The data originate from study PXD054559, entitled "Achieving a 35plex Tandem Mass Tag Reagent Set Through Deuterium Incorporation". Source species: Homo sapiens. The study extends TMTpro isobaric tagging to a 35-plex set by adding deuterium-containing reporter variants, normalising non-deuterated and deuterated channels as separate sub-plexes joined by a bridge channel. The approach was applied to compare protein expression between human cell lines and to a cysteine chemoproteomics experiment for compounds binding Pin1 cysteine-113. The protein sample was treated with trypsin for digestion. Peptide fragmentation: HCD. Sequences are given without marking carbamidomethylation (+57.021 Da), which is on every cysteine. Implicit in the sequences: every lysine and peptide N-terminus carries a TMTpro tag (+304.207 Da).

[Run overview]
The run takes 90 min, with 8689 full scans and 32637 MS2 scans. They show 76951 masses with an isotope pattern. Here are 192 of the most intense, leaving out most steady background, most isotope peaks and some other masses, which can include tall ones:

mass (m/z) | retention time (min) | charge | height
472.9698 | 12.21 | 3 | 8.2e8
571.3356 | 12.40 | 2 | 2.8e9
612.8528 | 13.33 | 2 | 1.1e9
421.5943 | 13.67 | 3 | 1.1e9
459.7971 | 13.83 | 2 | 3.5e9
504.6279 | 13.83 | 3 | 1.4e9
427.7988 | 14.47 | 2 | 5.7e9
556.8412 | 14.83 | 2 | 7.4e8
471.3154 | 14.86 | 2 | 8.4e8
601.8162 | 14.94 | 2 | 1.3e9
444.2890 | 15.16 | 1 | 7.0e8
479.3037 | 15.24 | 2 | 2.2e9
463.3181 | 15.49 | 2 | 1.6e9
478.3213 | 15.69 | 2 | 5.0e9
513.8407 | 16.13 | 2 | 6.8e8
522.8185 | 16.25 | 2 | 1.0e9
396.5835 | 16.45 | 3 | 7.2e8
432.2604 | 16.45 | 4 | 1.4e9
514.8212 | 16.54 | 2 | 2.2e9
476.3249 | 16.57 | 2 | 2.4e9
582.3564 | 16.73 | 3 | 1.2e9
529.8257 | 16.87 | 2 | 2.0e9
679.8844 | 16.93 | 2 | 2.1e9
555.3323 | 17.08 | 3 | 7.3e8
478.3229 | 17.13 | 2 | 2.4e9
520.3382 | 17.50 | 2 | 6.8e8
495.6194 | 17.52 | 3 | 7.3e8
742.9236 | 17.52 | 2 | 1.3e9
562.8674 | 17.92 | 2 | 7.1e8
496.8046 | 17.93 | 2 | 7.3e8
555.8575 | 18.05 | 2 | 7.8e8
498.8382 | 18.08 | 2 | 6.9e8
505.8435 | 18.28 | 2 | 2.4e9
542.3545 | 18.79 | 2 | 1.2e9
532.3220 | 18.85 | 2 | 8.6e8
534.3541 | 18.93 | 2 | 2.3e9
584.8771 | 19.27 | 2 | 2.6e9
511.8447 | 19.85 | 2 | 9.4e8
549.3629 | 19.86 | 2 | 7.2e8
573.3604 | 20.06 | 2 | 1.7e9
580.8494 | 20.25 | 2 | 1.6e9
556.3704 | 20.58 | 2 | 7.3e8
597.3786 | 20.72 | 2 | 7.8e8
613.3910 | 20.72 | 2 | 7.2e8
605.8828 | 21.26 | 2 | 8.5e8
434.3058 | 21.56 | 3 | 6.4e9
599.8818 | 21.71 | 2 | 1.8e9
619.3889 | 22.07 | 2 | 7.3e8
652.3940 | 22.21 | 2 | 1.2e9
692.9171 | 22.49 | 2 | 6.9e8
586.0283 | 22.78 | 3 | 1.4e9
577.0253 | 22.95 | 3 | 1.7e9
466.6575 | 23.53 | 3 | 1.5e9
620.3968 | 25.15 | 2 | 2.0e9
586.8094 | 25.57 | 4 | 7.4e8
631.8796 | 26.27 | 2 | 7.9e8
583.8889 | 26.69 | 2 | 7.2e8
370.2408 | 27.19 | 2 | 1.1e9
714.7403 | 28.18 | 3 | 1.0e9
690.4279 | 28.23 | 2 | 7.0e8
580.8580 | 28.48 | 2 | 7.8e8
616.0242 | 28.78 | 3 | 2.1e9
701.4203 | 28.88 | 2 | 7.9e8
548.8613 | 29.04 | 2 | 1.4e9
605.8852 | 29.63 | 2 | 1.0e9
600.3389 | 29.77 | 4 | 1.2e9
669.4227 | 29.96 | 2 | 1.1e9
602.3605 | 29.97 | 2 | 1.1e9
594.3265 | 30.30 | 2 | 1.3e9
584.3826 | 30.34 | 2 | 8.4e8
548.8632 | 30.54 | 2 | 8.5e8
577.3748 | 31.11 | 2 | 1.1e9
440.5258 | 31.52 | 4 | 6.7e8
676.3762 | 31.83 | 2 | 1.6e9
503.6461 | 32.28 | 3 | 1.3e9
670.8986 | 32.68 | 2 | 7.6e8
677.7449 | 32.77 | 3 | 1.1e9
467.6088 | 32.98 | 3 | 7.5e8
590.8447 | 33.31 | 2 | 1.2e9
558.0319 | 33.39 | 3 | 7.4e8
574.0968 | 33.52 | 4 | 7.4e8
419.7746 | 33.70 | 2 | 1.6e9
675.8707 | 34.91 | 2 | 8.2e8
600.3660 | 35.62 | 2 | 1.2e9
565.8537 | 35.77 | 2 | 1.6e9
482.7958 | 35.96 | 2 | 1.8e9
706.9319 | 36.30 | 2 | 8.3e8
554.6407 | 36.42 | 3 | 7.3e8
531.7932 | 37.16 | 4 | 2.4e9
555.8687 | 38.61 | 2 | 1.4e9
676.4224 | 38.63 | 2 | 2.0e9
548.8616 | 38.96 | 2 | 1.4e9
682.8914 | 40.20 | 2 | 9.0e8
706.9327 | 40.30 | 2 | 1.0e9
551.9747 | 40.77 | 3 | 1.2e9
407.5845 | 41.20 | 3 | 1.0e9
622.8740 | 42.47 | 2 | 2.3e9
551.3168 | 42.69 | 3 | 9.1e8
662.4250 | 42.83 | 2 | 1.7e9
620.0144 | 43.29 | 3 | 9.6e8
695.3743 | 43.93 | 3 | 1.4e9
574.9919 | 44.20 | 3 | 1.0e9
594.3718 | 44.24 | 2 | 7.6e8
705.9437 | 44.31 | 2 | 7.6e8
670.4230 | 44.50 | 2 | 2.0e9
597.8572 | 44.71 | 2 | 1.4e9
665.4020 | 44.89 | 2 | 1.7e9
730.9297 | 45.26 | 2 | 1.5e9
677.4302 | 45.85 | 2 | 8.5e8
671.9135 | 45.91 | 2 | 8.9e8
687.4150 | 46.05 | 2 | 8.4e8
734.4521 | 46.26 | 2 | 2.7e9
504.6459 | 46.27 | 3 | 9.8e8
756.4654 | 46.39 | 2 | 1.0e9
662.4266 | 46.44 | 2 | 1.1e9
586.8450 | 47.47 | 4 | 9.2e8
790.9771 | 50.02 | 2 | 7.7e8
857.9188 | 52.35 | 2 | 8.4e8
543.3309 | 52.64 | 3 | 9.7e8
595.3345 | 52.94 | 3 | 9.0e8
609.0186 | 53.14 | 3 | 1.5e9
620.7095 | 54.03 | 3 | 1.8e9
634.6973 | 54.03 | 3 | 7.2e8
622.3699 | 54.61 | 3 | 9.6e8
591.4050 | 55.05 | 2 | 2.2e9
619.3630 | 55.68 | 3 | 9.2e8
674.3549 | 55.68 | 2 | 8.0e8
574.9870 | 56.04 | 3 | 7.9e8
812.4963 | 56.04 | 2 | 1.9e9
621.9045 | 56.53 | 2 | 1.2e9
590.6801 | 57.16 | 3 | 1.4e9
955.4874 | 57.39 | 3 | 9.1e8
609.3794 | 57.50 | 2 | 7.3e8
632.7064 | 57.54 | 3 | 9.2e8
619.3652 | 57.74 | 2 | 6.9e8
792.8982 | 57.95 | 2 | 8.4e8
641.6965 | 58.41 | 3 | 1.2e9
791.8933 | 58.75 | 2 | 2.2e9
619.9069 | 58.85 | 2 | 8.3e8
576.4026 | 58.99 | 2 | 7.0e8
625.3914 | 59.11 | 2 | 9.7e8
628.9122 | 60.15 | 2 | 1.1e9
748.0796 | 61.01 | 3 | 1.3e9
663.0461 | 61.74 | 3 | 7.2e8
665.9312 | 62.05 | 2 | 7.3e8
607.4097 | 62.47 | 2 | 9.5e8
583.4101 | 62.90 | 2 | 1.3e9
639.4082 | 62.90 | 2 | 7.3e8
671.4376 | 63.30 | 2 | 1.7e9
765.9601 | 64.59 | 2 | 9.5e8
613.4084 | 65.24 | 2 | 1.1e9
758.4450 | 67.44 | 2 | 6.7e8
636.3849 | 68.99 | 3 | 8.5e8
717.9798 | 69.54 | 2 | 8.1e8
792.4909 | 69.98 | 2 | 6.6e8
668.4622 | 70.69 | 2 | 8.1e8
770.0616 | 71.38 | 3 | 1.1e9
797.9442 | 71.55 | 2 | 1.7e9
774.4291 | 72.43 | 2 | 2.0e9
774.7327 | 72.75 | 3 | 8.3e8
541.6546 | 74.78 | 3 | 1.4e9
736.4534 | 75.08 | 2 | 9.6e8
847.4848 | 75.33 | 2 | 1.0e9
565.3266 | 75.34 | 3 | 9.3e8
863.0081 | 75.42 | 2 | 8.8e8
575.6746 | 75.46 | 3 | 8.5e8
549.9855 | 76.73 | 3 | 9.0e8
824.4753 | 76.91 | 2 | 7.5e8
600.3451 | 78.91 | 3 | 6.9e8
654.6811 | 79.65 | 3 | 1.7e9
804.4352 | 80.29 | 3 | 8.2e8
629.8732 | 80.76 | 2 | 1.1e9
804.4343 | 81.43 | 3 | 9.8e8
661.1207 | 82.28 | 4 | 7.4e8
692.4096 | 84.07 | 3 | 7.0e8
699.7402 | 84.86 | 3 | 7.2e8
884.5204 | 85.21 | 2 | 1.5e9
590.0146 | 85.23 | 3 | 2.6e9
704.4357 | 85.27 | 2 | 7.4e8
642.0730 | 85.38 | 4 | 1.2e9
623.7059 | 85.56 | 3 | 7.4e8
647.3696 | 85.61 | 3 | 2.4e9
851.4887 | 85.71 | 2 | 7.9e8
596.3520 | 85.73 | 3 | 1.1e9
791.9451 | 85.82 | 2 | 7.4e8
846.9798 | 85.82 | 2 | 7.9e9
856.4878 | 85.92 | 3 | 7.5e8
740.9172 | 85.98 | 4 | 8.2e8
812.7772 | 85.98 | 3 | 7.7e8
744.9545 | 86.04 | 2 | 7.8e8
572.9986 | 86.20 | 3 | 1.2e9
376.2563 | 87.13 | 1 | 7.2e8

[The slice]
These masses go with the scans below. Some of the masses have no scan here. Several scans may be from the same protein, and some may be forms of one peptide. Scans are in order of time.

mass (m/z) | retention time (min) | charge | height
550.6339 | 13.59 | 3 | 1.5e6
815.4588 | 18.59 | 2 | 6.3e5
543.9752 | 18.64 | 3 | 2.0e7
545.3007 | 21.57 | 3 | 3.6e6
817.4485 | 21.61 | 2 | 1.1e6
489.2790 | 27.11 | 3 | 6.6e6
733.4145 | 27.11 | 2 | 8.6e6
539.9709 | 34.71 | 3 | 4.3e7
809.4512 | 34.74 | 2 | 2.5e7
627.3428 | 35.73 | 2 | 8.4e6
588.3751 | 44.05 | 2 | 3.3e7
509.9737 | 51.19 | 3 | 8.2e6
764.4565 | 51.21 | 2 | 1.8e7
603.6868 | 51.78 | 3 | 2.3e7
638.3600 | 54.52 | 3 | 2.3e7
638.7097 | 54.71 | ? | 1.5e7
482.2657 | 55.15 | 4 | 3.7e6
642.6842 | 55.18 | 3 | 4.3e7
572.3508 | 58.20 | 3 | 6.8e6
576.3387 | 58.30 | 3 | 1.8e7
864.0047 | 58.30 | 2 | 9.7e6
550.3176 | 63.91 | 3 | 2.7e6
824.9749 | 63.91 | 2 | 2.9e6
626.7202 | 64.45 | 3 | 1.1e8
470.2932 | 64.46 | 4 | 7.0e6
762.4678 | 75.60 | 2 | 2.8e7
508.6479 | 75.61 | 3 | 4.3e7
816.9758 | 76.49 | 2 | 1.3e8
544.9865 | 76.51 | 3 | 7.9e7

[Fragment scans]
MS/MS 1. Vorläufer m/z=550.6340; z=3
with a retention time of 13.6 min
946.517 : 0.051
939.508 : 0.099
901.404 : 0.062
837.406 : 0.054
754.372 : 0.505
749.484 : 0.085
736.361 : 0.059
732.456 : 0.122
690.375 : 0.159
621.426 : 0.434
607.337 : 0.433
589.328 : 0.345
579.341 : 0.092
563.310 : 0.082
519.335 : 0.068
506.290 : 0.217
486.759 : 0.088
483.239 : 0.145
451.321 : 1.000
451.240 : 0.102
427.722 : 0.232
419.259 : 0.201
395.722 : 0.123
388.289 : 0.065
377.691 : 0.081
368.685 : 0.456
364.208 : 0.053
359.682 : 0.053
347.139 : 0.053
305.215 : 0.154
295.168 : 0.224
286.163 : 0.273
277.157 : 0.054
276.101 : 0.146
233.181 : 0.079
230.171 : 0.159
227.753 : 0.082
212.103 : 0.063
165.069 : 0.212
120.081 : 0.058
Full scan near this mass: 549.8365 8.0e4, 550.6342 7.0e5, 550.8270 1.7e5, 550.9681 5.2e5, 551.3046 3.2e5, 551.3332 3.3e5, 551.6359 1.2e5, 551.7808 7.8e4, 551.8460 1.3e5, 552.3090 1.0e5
Assignment: NSTM[+15.9949]M[+15.9949]QAVK
Reliability: near certain
Ion assignments:
276.101	M[+15.9949]Q internal
305.215	tag ion
347.139	M[+15.9949]QA internal
419.259	b1
451.321	y1
506.290	b2
579.341	a3
589.328	b3-H2O
607.337	b3
621.426	y3
690.375	b4-CH4SO
732.456	y4-NH3
736.361	b4-H2O
749.484	y4
754.372	b4
837.406	b5-CH4SO
901.404	b5

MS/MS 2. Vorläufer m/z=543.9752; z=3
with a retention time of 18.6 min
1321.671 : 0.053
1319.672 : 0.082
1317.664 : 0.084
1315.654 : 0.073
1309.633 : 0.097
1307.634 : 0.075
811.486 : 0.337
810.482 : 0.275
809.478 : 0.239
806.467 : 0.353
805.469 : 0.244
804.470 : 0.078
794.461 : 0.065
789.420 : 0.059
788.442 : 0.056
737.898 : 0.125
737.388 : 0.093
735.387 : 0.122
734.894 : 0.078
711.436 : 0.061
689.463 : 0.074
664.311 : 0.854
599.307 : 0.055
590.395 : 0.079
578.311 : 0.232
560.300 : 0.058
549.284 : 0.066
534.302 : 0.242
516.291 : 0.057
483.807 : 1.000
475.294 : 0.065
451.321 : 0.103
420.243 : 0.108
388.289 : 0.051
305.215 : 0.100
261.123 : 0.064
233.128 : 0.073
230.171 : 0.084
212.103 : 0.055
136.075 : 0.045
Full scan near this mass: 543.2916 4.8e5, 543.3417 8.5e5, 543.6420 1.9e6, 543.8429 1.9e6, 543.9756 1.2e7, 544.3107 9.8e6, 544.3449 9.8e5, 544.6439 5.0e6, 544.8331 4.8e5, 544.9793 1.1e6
Assignment: DEDPYVRK
Reliability: near certain
Ion assignments:
136.075	immonium Y
305.215	tag ion
420.243	b1
451.321	y1
475.294	y5-NH3++
483.807	y5++
516.291	PYVR internal
549.284	b2
590.395	y2-NH3
664.311	b3
689.463	y3-NH3

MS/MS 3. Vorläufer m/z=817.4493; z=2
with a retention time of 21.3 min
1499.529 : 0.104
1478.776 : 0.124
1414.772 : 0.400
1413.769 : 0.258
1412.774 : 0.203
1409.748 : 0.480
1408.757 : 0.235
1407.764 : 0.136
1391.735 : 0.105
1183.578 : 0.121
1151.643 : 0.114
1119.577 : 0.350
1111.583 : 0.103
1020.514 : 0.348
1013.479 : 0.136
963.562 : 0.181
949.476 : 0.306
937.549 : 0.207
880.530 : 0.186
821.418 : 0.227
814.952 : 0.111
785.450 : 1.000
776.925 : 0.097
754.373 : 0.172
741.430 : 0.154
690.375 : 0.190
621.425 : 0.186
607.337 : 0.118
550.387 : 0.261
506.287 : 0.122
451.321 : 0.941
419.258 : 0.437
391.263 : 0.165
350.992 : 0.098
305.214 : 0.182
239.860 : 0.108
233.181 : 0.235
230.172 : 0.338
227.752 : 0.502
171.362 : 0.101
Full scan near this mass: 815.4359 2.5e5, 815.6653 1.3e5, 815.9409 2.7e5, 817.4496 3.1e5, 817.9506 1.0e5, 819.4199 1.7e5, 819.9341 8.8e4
Relative to scan 1, this peptide measures about 16.00 Da lighter. Recurring here: that scan's b1, b2, b3, b4, y1 and y3.
Assignment: NSTM[+15.9949]MQAVK
Reliability: near certain
Ion assignments:
305.214	tag ion
391.263	a1
419.258	b1
451.321	y1
506.287	b2
550.387	y2
607.337	b3
621.425	y3
690.375	b4-CH4SO
754.373	b4
785.450	prec-CH4SO++
821.418	b5-CH4SO
880.530	y5
949.476	b6-CH4SO
963.562	y6-CH4SO
1013.479	b6
1020.514	b7-CH4SO
1111.583	y7-NH3
1119.577	b8-CH4SO
1151.643	y8-CH4SO
1183.578	b8

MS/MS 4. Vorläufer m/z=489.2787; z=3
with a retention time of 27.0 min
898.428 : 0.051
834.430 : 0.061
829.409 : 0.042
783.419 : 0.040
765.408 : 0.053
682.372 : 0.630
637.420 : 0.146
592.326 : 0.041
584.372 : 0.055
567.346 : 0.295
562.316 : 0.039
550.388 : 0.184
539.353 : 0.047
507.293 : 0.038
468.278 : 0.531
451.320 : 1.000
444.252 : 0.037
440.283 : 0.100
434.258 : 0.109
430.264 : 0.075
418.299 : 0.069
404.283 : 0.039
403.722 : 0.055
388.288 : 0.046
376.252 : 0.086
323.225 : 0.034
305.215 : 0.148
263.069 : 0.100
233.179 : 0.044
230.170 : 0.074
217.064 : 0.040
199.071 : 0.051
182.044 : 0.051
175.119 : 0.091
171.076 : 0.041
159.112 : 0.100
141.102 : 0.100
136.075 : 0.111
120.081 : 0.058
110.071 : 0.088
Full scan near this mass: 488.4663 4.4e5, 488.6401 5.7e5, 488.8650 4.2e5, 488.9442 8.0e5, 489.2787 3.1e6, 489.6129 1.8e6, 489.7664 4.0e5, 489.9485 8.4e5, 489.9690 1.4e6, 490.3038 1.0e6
Assignment: YVDM[+15.9949]SVK
Reliability: near certain
Ion assignments:
136.075	immonium Y
263.069	DM[+15.9949] internal
305.215	tag ion
440.283	a1
451.320	y1
468.278	b1
539.353	a2
550.388	y2
567.346	b2
637.420	y3
682.372	b3
765.408	b4-CH4SO
829.409	b4
898.428	b5-H2O

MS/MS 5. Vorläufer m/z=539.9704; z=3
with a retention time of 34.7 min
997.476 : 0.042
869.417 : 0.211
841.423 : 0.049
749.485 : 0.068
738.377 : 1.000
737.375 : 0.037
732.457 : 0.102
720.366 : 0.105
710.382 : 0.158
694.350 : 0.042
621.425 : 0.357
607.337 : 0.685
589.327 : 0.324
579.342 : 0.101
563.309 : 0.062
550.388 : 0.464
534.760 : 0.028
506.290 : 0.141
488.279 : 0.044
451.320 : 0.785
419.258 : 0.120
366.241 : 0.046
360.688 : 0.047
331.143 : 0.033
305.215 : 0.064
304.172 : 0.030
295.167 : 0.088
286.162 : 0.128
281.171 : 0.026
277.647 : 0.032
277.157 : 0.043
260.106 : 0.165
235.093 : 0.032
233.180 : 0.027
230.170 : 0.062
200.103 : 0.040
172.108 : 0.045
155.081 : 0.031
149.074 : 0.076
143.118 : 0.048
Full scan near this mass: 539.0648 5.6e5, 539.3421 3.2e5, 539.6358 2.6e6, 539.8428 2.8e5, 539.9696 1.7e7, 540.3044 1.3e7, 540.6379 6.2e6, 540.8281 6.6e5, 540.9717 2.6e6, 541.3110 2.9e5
Compared with scan 3, the neutral mass is about 15.99 Da lighter. Recurring here: scan 3's b1, b2, b3, y1, y2 and y3. Moved by the same mass: scan 3's b4 to 738.377, b6 to 997.476.
Assignment: NSTMMQAVK
Reliability: near certain
Ion assignments:
172.108	QA-CO internal
200.103	QA internal
260.106	MQ internal
305.215	tag ion
331.143	MQA internal
419.258	b1
451.320	y1
488.279	b2-H2O
506.290	b2
550.388	y2
579.342	a3
589.327	b3-H2O
607.337	b3
621.425	y3
710.382	a4
720.366	b4-H2O
732.457	y4-NH3
738.377	b4
749.485	y4
841.423	a5
869.417	b5
997.476	b6

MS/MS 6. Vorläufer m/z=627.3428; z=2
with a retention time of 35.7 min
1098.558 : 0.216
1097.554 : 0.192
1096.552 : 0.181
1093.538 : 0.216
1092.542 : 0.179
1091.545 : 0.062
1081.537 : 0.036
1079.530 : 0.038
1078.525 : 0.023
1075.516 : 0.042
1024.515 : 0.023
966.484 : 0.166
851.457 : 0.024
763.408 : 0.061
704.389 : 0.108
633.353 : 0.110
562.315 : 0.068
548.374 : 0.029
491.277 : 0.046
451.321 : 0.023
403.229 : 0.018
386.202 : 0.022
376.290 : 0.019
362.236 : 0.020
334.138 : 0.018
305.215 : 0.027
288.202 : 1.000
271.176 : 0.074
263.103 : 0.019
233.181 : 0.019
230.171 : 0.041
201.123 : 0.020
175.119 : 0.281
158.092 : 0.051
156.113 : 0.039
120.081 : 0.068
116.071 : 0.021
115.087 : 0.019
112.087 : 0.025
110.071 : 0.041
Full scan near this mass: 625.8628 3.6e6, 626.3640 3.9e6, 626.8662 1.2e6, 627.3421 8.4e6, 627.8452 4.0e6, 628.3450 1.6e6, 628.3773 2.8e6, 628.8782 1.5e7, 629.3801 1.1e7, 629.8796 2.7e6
Assignment: GEAAAFDLR
Reliability: near certain
Ion assignments:
112.087	immonium R-NH3
120.081	immonium F
158.092	y1-NH3
175.119	y1
263.103	FD internal
271.176	y2-NH3
288.202	y2
305.215	tag ion
334.138	AFD internal
362.236	b1
386.202	y3-NH3
403.229	y3
491.277	b2
562.315	b3
633.353	b4
704.389	b5
763.408	y7
851.457	b6
966.484	b7

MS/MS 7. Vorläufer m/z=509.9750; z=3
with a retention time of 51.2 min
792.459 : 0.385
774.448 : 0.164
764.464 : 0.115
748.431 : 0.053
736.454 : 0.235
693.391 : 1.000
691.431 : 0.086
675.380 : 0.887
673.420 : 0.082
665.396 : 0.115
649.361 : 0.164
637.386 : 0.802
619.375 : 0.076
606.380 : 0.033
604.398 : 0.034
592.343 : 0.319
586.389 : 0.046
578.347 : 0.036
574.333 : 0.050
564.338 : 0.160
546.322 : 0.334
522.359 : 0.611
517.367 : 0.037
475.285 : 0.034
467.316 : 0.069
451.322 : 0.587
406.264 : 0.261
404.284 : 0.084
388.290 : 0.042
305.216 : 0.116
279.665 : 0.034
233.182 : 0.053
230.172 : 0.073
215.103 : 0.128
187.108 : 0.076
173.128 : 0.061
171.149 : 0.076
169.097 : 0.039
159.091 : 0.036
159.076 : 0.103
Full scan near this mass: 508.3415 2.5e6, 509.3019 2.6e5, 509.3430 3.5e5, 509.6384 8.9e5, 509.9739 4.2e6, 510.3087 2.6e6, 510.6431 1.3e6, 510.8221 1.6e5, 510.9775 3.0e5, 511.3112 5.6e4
Assignment: TWTVVDAK
Reliability: near certain
Ion assignments:
159.091	immonium W
187.108	VD-CO internal
215.103	VD internal
305.216	tag ion
406.264	b1
451.322	y1
522.359	y2
574.333	b2-H2O
592.343	b2
619.375	y3-H2O
637.386	y3
665.396	a3
675.380	b3-H2O
693.391	b3
736.454	y4
764.464	a4
774.448	b4-H2O
792.459	b4

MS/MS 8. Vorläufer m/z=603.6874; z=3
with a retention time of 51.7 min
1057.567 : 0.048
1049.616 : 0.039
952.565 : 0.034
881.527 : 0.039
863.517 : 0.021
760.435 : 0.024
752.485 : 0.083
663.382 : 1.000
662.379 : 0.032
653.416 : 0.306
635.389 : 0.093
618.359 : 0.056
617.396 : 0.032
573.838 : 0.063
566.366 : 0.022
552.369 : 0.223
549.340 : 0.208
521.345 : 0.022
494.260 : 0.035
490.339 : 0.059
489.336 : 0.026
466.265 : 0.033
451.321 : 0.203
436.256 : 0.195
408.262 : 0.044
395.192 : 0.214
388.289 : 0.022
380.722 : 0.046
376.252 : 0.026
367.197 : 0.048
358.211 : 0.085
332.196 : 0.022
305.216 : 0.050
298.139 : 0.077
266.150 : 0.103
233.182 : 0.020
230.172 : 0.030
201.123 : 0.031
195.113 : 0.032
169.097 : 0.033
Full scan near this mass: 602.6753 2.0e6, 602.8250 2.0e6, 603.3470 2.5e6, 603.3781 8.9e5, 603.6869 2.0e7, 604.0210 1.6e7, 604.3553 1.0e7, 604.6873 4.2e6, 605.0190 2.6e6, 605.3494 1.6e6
Assignment: MLNPPAEVTTK
Reliability: near certain
Ion assignments:
169.097	PA internal
195.113	PP internal
201.123	VT internal
266.150	PPA internal
298.139	PAE internal
305.216	tag ion
395.192	PPAE internal
408.262	a1
436.256	b1
451.321	y1
494.260	PPAEV internal
521.345	a2
549.340	b2
552.369	y2
573.838	y8++
635.389	a3
653.416	y3
663.382	b3
752.485	y4
760.435	b4
863.517	y5-H2O
881.527	y5
952.565	y6
1049.616	y7
1057.567	b7

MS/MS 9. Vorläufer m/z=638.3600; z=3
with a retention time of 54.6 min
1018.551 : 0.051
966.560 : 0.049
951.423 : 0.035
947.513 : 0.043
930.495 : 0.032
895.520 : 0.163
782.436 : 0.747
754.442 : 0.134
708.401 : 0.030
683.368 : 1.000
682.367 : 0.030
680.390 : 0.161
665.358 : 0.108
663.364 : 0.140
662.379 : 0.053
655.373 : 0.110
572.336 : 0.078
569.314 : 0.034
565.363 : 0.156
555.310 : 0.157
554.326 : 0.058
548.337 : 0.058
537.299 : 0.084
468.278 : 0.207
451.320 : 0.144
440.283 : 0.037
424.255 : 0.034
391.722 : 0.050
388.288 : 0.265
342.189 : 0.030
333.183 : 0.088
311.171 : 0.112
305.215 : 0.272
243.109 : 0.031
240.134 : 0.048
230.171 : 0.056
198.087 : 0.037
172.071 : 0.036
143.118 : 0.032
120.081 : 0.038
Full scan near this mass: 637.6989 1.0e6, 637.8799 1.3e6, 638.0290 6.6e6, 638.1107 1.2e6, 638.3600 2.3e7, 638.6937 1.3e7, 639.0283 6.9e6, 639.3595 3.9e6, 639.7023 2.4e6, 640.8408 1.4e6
Assignment: no confident match

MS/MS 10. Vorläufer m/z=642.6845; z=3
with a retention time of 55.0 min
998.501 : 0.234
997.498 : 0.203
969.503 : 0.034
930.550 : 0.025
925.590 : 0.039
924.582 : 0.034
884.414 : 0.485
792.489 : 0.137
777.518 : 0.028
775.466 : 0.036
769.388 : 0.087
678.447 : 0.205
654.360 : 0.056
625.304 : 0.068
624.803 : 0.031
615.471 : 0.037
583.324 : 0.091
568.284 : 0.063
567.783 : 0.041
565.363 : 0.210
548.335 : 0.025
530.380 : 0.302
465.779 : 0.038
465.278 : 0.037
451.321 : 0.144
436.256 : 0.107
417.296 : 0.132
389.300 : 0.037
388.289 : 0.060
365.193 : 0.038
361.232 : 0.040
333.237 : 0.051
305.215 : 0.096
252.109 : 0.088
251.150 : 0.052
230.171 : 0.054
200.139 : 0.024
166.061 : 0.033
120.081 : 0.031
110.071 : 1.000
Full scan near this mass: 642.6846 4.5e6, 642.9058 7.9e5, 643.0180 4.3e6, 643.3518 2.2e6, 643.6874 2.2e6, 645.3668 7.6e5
Assignment: MFADDLHNLNK
Reliability: near certain
Ion assignments:
110.071	immonium H
120.081	immonium F
251.150	LH internal
252.109	HN internal
305.215	tag ion
365.193	LHN internal
436.256	b1
451.321	y1
465.278	y5++
465.779	y5++ iso1
548.335	y2-NH3
565.363	y2
567.783	b7++
583.324	b2
624.803	b8++
654.360	b3
678.447	y3
769.388	b4
775.466	y4-NH3
792.489	y4
884.414	b5
969.503	a6
997.498	b6
998.501	b6 iso1

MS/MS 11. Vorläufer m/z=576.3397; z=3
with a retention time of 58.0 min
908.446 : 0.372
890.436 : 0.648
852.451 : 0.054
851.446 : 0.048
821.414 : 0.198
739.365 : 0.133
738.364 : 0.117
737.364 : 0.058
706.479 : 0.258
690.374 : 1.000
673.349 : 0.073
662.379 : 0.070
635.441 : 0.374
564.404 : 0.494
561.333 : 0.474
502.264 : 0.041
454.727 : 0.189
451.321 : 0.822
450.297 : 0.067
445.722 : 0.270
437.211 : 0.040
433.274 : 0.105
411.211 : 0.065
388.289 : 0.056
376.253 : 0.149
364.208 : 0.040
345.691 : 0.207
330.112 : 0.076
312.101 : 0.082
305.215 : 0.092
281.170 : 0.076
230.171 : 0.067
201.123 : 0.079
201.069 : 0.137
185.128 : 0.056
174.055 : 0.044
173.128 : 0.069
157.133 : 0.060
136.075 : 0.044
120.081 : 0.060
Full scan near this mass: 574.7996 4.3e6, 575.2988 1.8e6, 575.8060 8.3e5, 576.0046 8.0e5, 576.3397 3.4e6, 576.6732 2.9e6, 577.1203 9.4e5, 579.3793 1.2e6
Assignment: AGQEMSLAALK
Reliability: near certain
Ion assignments:
157.133	LA-CO internal
173.128	SL-CO internal
185.128	LA internal
201.123	SL internal
305.215	tag ion
376.253	b1
433.274	b2
451.321	y1
561.333	b3
564.404	y2
635.441	y3
662.379	a4
673.349	b4-NH3
690.374	b4
706.479	y4
821.414	b5
890.436	b6-H2O
908.446	b6

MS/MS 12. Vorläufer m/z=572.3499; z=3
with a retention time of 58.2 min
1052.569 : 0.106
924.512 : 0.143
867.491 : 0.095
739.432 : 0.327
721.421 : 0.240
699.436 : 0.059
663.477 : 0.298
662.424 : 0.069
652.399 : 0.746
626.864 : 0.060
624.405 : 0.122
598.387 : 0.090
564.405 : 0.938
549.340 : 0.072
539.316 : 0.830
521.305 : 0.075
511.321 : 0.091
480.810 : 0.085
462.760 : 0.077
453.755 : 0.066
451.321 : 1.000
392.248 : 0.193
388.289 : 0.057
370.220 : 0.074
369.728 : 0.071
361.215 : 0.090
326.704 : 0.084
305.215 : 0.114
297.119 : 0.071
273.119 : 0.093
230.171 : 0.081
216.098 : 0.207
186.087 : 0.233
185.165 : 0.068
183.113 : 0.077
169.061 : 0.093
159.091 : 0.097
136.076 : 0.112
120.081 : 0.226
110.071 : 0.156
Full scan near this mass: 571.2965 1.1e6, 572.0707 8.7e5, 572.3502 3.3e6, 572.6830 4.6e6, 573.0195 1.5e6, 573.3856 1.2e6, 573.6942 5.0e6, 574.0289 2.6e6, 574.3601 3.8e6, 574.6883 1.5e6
Assignment: SFLSQGQVLK
Reliability: near certain
Ion assignments:
120.081	immonium F
186.087	QG internal
216.098	SQ internal
273.119	SQG internal
305.215	tag ion
392.248	b1
451.321	y1
511.321	a2
521.305	b2-H2O
539.316	b2
564.405	y2
624.405	a3
652.399	b3
663.477	y3
721.421	b4-H2O
739.432	b4
867.491	b5
924.512	b6
1052.569	b7

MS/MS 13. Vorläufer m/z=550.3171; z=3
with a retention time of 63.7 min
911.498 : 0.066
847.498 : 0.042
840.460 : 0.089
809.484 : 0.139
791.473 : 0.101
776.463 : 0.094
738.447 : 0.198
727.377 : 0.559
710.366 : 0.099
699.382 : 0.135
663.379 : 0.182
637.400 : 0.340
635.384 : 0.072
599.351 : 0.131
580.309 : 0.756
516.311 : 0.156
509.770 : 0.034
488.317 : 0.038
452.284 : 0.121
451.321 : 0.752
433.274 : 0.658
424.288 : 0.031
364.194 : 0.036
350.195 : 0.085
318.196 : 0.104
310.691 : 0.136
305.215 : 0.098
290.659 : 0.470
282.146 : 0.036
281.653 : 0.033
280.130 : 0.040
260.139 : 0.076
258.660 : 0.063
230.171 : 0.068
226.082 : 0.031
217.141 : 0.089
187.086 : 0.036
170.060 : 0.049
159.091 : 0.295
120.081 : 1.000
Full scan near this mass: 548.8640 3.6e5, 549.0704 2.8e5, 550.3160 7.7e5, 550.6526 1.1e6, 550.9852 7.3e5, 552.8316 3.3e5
Assignment: QM[+15.9949]FLATWK
Reliability: near certain
Ion assignments:
120.081	immonium F
159.091	immonium W
305.215	tag ion
310.691	y2-NH3++
433.274	b1
451.321	y1
516.311	b2-CH4SO
580.309	b2
637.400	y2
663.379	b3-CH4SO
699.382	a3
727.377	b3
738.447	y3
776.463	b4-CH4SO
791.473	y4-H2O
809.484	y4
840.460	b4
847.498	b5-CH4SO
911.498	b5

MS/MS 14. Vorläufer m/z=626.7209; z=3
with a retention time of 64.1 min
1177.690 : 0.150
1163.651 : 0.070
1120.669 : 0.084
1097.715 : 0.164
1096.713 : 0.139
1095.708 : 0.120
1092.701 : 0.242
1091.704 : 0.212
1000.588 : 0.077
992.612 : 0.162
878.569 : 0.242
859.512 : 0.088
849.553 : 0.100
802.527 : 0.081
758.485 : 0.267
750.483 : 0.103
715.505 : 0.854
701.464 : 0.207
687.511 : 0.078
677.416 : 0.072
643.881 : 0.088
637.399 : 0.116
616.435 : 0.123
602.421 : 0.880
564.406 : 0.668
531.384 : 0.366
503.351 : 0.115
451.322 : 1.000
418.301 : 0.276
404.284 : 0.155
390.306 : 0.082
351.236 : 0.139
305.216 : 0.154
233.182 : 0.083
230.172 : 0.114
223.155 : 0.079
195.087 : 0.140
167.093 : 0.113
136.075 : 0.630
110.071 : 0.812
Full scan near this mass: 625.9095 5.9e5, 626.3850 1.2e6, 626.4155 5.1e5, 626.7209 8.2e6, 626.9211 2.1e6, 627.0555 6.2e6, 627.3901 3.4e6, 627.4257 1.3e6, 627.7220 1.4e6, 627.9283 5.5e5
Assignment: LLALYNQGHIK
Reliability: near certain
Ion assignments:
110.071	immonium H
136.075	immonium Y
167.093	GH-CO internal
195.087	GH internal
305.216	tag ion
351.236	y3++
390.306	a1
418.301	b1
451.322	y1
531.384	b2
564.406	y2
602.421	b3
687.511	a4
701.464	y3
715.505	b4
758.485	y4
878.569	b5
992.612	b6
1000.588	y6
1120.669	b7
1163.651	y7
1177.690	b8

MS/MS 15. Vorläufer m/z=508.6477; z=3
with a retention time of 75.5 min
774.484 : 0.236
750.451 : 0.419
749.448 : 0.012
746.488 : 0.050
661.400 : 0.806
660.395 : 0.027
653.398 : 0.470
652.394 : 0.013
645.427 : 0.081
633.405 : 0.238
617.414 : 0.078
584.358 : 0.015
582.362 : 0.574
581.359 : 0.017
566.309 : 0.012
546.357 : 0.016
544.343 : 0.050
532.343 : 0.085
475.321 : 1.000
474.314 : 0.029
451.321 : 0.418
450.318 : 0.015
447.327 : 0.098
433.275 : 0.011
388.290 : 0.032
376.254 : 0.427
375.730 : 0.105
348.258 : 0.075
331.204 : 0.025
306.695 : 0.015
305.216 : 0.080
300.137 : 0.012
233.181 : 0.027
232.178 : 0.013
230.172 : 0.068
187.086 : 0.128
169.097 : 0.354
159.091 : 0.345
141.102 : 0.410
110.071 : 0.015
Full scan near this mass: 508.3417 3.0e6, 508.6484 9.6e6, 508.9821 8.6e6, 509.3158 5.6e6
Assignment: AVWLPAMK
Reliability: near certain
Ion assignments:
141.102	PA-CO internal
159.091	immonium W
169.097	PA internal
300.137	PAM internal
305.216	tag ion
348.258	a1
375.730	y4++
376.254	b1
447.327	a2
451.321	y1
475.321	b2
582.362	y2
633.405	a3
653.398	y3
661.400	b3
746.488	a4
750.451	y4
774.484	b4

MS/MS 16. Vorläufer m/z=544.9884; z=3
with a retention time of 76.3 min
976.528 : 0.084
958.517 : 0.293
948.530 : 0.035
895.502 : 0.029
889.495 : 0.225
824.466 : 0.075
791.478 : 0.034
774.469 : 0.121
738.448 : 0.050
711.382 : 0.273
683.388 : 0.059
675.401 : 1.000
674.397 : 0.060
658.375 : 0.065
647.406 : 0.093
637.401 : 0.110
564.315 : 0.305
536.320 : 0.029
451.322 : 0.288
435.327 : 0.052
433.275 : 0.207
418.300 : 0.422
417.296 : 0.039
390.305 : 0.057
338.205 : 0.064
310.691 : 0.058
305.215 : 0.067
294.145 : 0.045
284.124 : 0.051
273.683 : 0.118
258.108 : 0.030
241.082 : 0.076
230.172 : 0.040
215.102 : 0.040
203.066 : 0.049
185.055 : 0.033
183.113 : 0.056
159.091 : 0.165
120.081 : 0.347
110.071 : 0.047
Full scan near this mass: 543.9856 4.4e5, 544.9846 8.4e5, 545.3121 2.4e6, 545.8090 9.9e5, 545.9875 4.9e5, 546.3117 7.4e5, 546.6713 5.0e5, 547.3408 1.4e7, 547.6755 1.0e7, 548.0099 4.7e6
Compared with scan 13, this peptide measures about 15.99 Da lighter. Recurring here: scan 13's b1, y1, y2 and y3. Moved by the same mass: that scan's b2 to 564.315, b3 to 711.382, b4 to 824.466, b5 to 895.502.
Assignment: QMFLATWK
Reliability: near certain
Ion assignments:
120.081	immonium F
159.091	immonium W
305.215	tag ion
310.691	y2-NH3++
433.275	b1
451.322	y1
536.320	a2
564.315	b2
637.401	y2
683.388	a3
711.382	b3
738.448	y3
791.478	y4-H2O
824.466	b4
895.502	b5

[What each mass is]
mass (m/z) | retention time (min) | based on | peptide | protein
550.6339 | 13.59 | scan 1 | NSTM[+15.9949]M[+15.9949]QAVK | DCP1A
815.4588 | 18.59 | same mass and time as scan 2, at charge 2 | DEDPYVRK | AP1B1 (or a close relative)
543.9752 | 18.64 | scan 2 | DEDPYVRK | AP1B1 (or a close relative)
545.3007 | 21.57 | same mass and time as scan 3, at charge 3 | NSTM[+15.9949]MQAVK | DCP1A
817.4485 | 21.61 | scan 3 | NSTM[+15.9949]MQAVK | DCP1A
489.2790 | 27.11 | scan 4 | YVDM[+15.9949]SVK | ATP5PO
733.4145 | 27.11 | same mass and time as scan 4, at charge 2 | YVDM[+15.9949]SVK | ATP5PO
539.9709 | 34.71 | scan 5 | NSTMMQAVK | DCP1A
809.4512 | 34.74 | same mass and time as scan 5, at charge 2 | NSTMMQAVK | DCP1A
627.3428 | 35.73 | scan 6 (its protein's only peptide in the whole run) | GEAAAFDLR | DHRS13 (rests on one peptide)
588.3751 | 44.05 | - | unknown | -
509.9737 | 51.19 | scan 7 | TWTVVDAK | XRCC5
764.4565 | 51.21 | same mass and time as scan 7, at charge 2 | TWTVVDAK | XRCC5
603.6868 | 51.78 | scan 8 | MLNPPAEVTTK | XRCC5
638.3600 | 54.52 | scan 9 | unknown | -
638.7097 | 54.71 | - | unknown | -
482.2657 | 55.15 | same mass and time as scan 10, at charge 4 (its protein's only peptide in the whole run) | MFADDLHNLNK | MRPL51 (rests on one peptide)
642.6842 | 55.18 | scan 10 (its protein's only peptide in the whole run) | MFADDLHNLNK | MRPL51 (rests on one peptide)
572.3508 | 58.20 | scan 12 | SFLSQGQVLK | ATP5PO
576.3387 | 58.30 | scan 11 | AGQEMSLAALK | DCP1A
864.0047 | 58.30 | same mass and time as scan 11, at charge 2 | AGQEMSLAALK | DCP1A
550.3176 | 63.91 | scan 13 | QM[+15.9949]FLATWK | AP1B1
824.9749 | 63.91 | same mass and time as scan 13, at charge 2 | QM[+15.9949]FLATWK | AP1B1
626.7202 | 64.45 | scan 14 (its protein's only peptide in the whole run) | LLALYNQGHIK | VAT1 (rests on one peptide)
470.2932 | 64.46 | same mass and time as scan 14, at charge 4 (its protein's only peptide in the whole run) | LLALYNQGHIK | VAT1 (rests on one peptide)
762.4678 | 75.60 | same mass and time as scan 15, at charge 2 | AVWLPAMK | AP1B1
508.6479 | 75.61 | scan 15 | AVWLPAMK | AP1B1
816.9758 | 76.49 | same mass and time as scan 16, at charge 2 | QMFLATWK | AP1B1
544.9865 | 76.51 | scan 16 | QMFLATWK | AP1B1

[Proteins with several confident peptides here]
- Scans 1, 3, 5 and 11: 2 peptides of mRNA-decapping enzyme 1A (DCP1A, Q9NPI6). These scans cover residues 7-17 and 338-346 of its 582 residues.
- Scans 2, 13, 15 and 16: 3 peptides of AP-1 complex subunit beta-1 (AP1B1, Q10567). These scans cover residues 132-139, 721-728 and 844-851 of its 949 residues. 1 of the peptides could also come from a close relative.
- Scans 4 and 12: 2 peptides of ATP synthase peripheral stalk subunit OSCP, mitochondrial (ATP5PO, P48047). These scans cover residues 163-172 and 193-199 of its 213 residues.
- Scans 7 and 8: 2 peptides of X-ray repair cross-complementing protein 5 (XRCC5, P13010). These scans cover residues 275-282 and 515-525 of its 732 residues.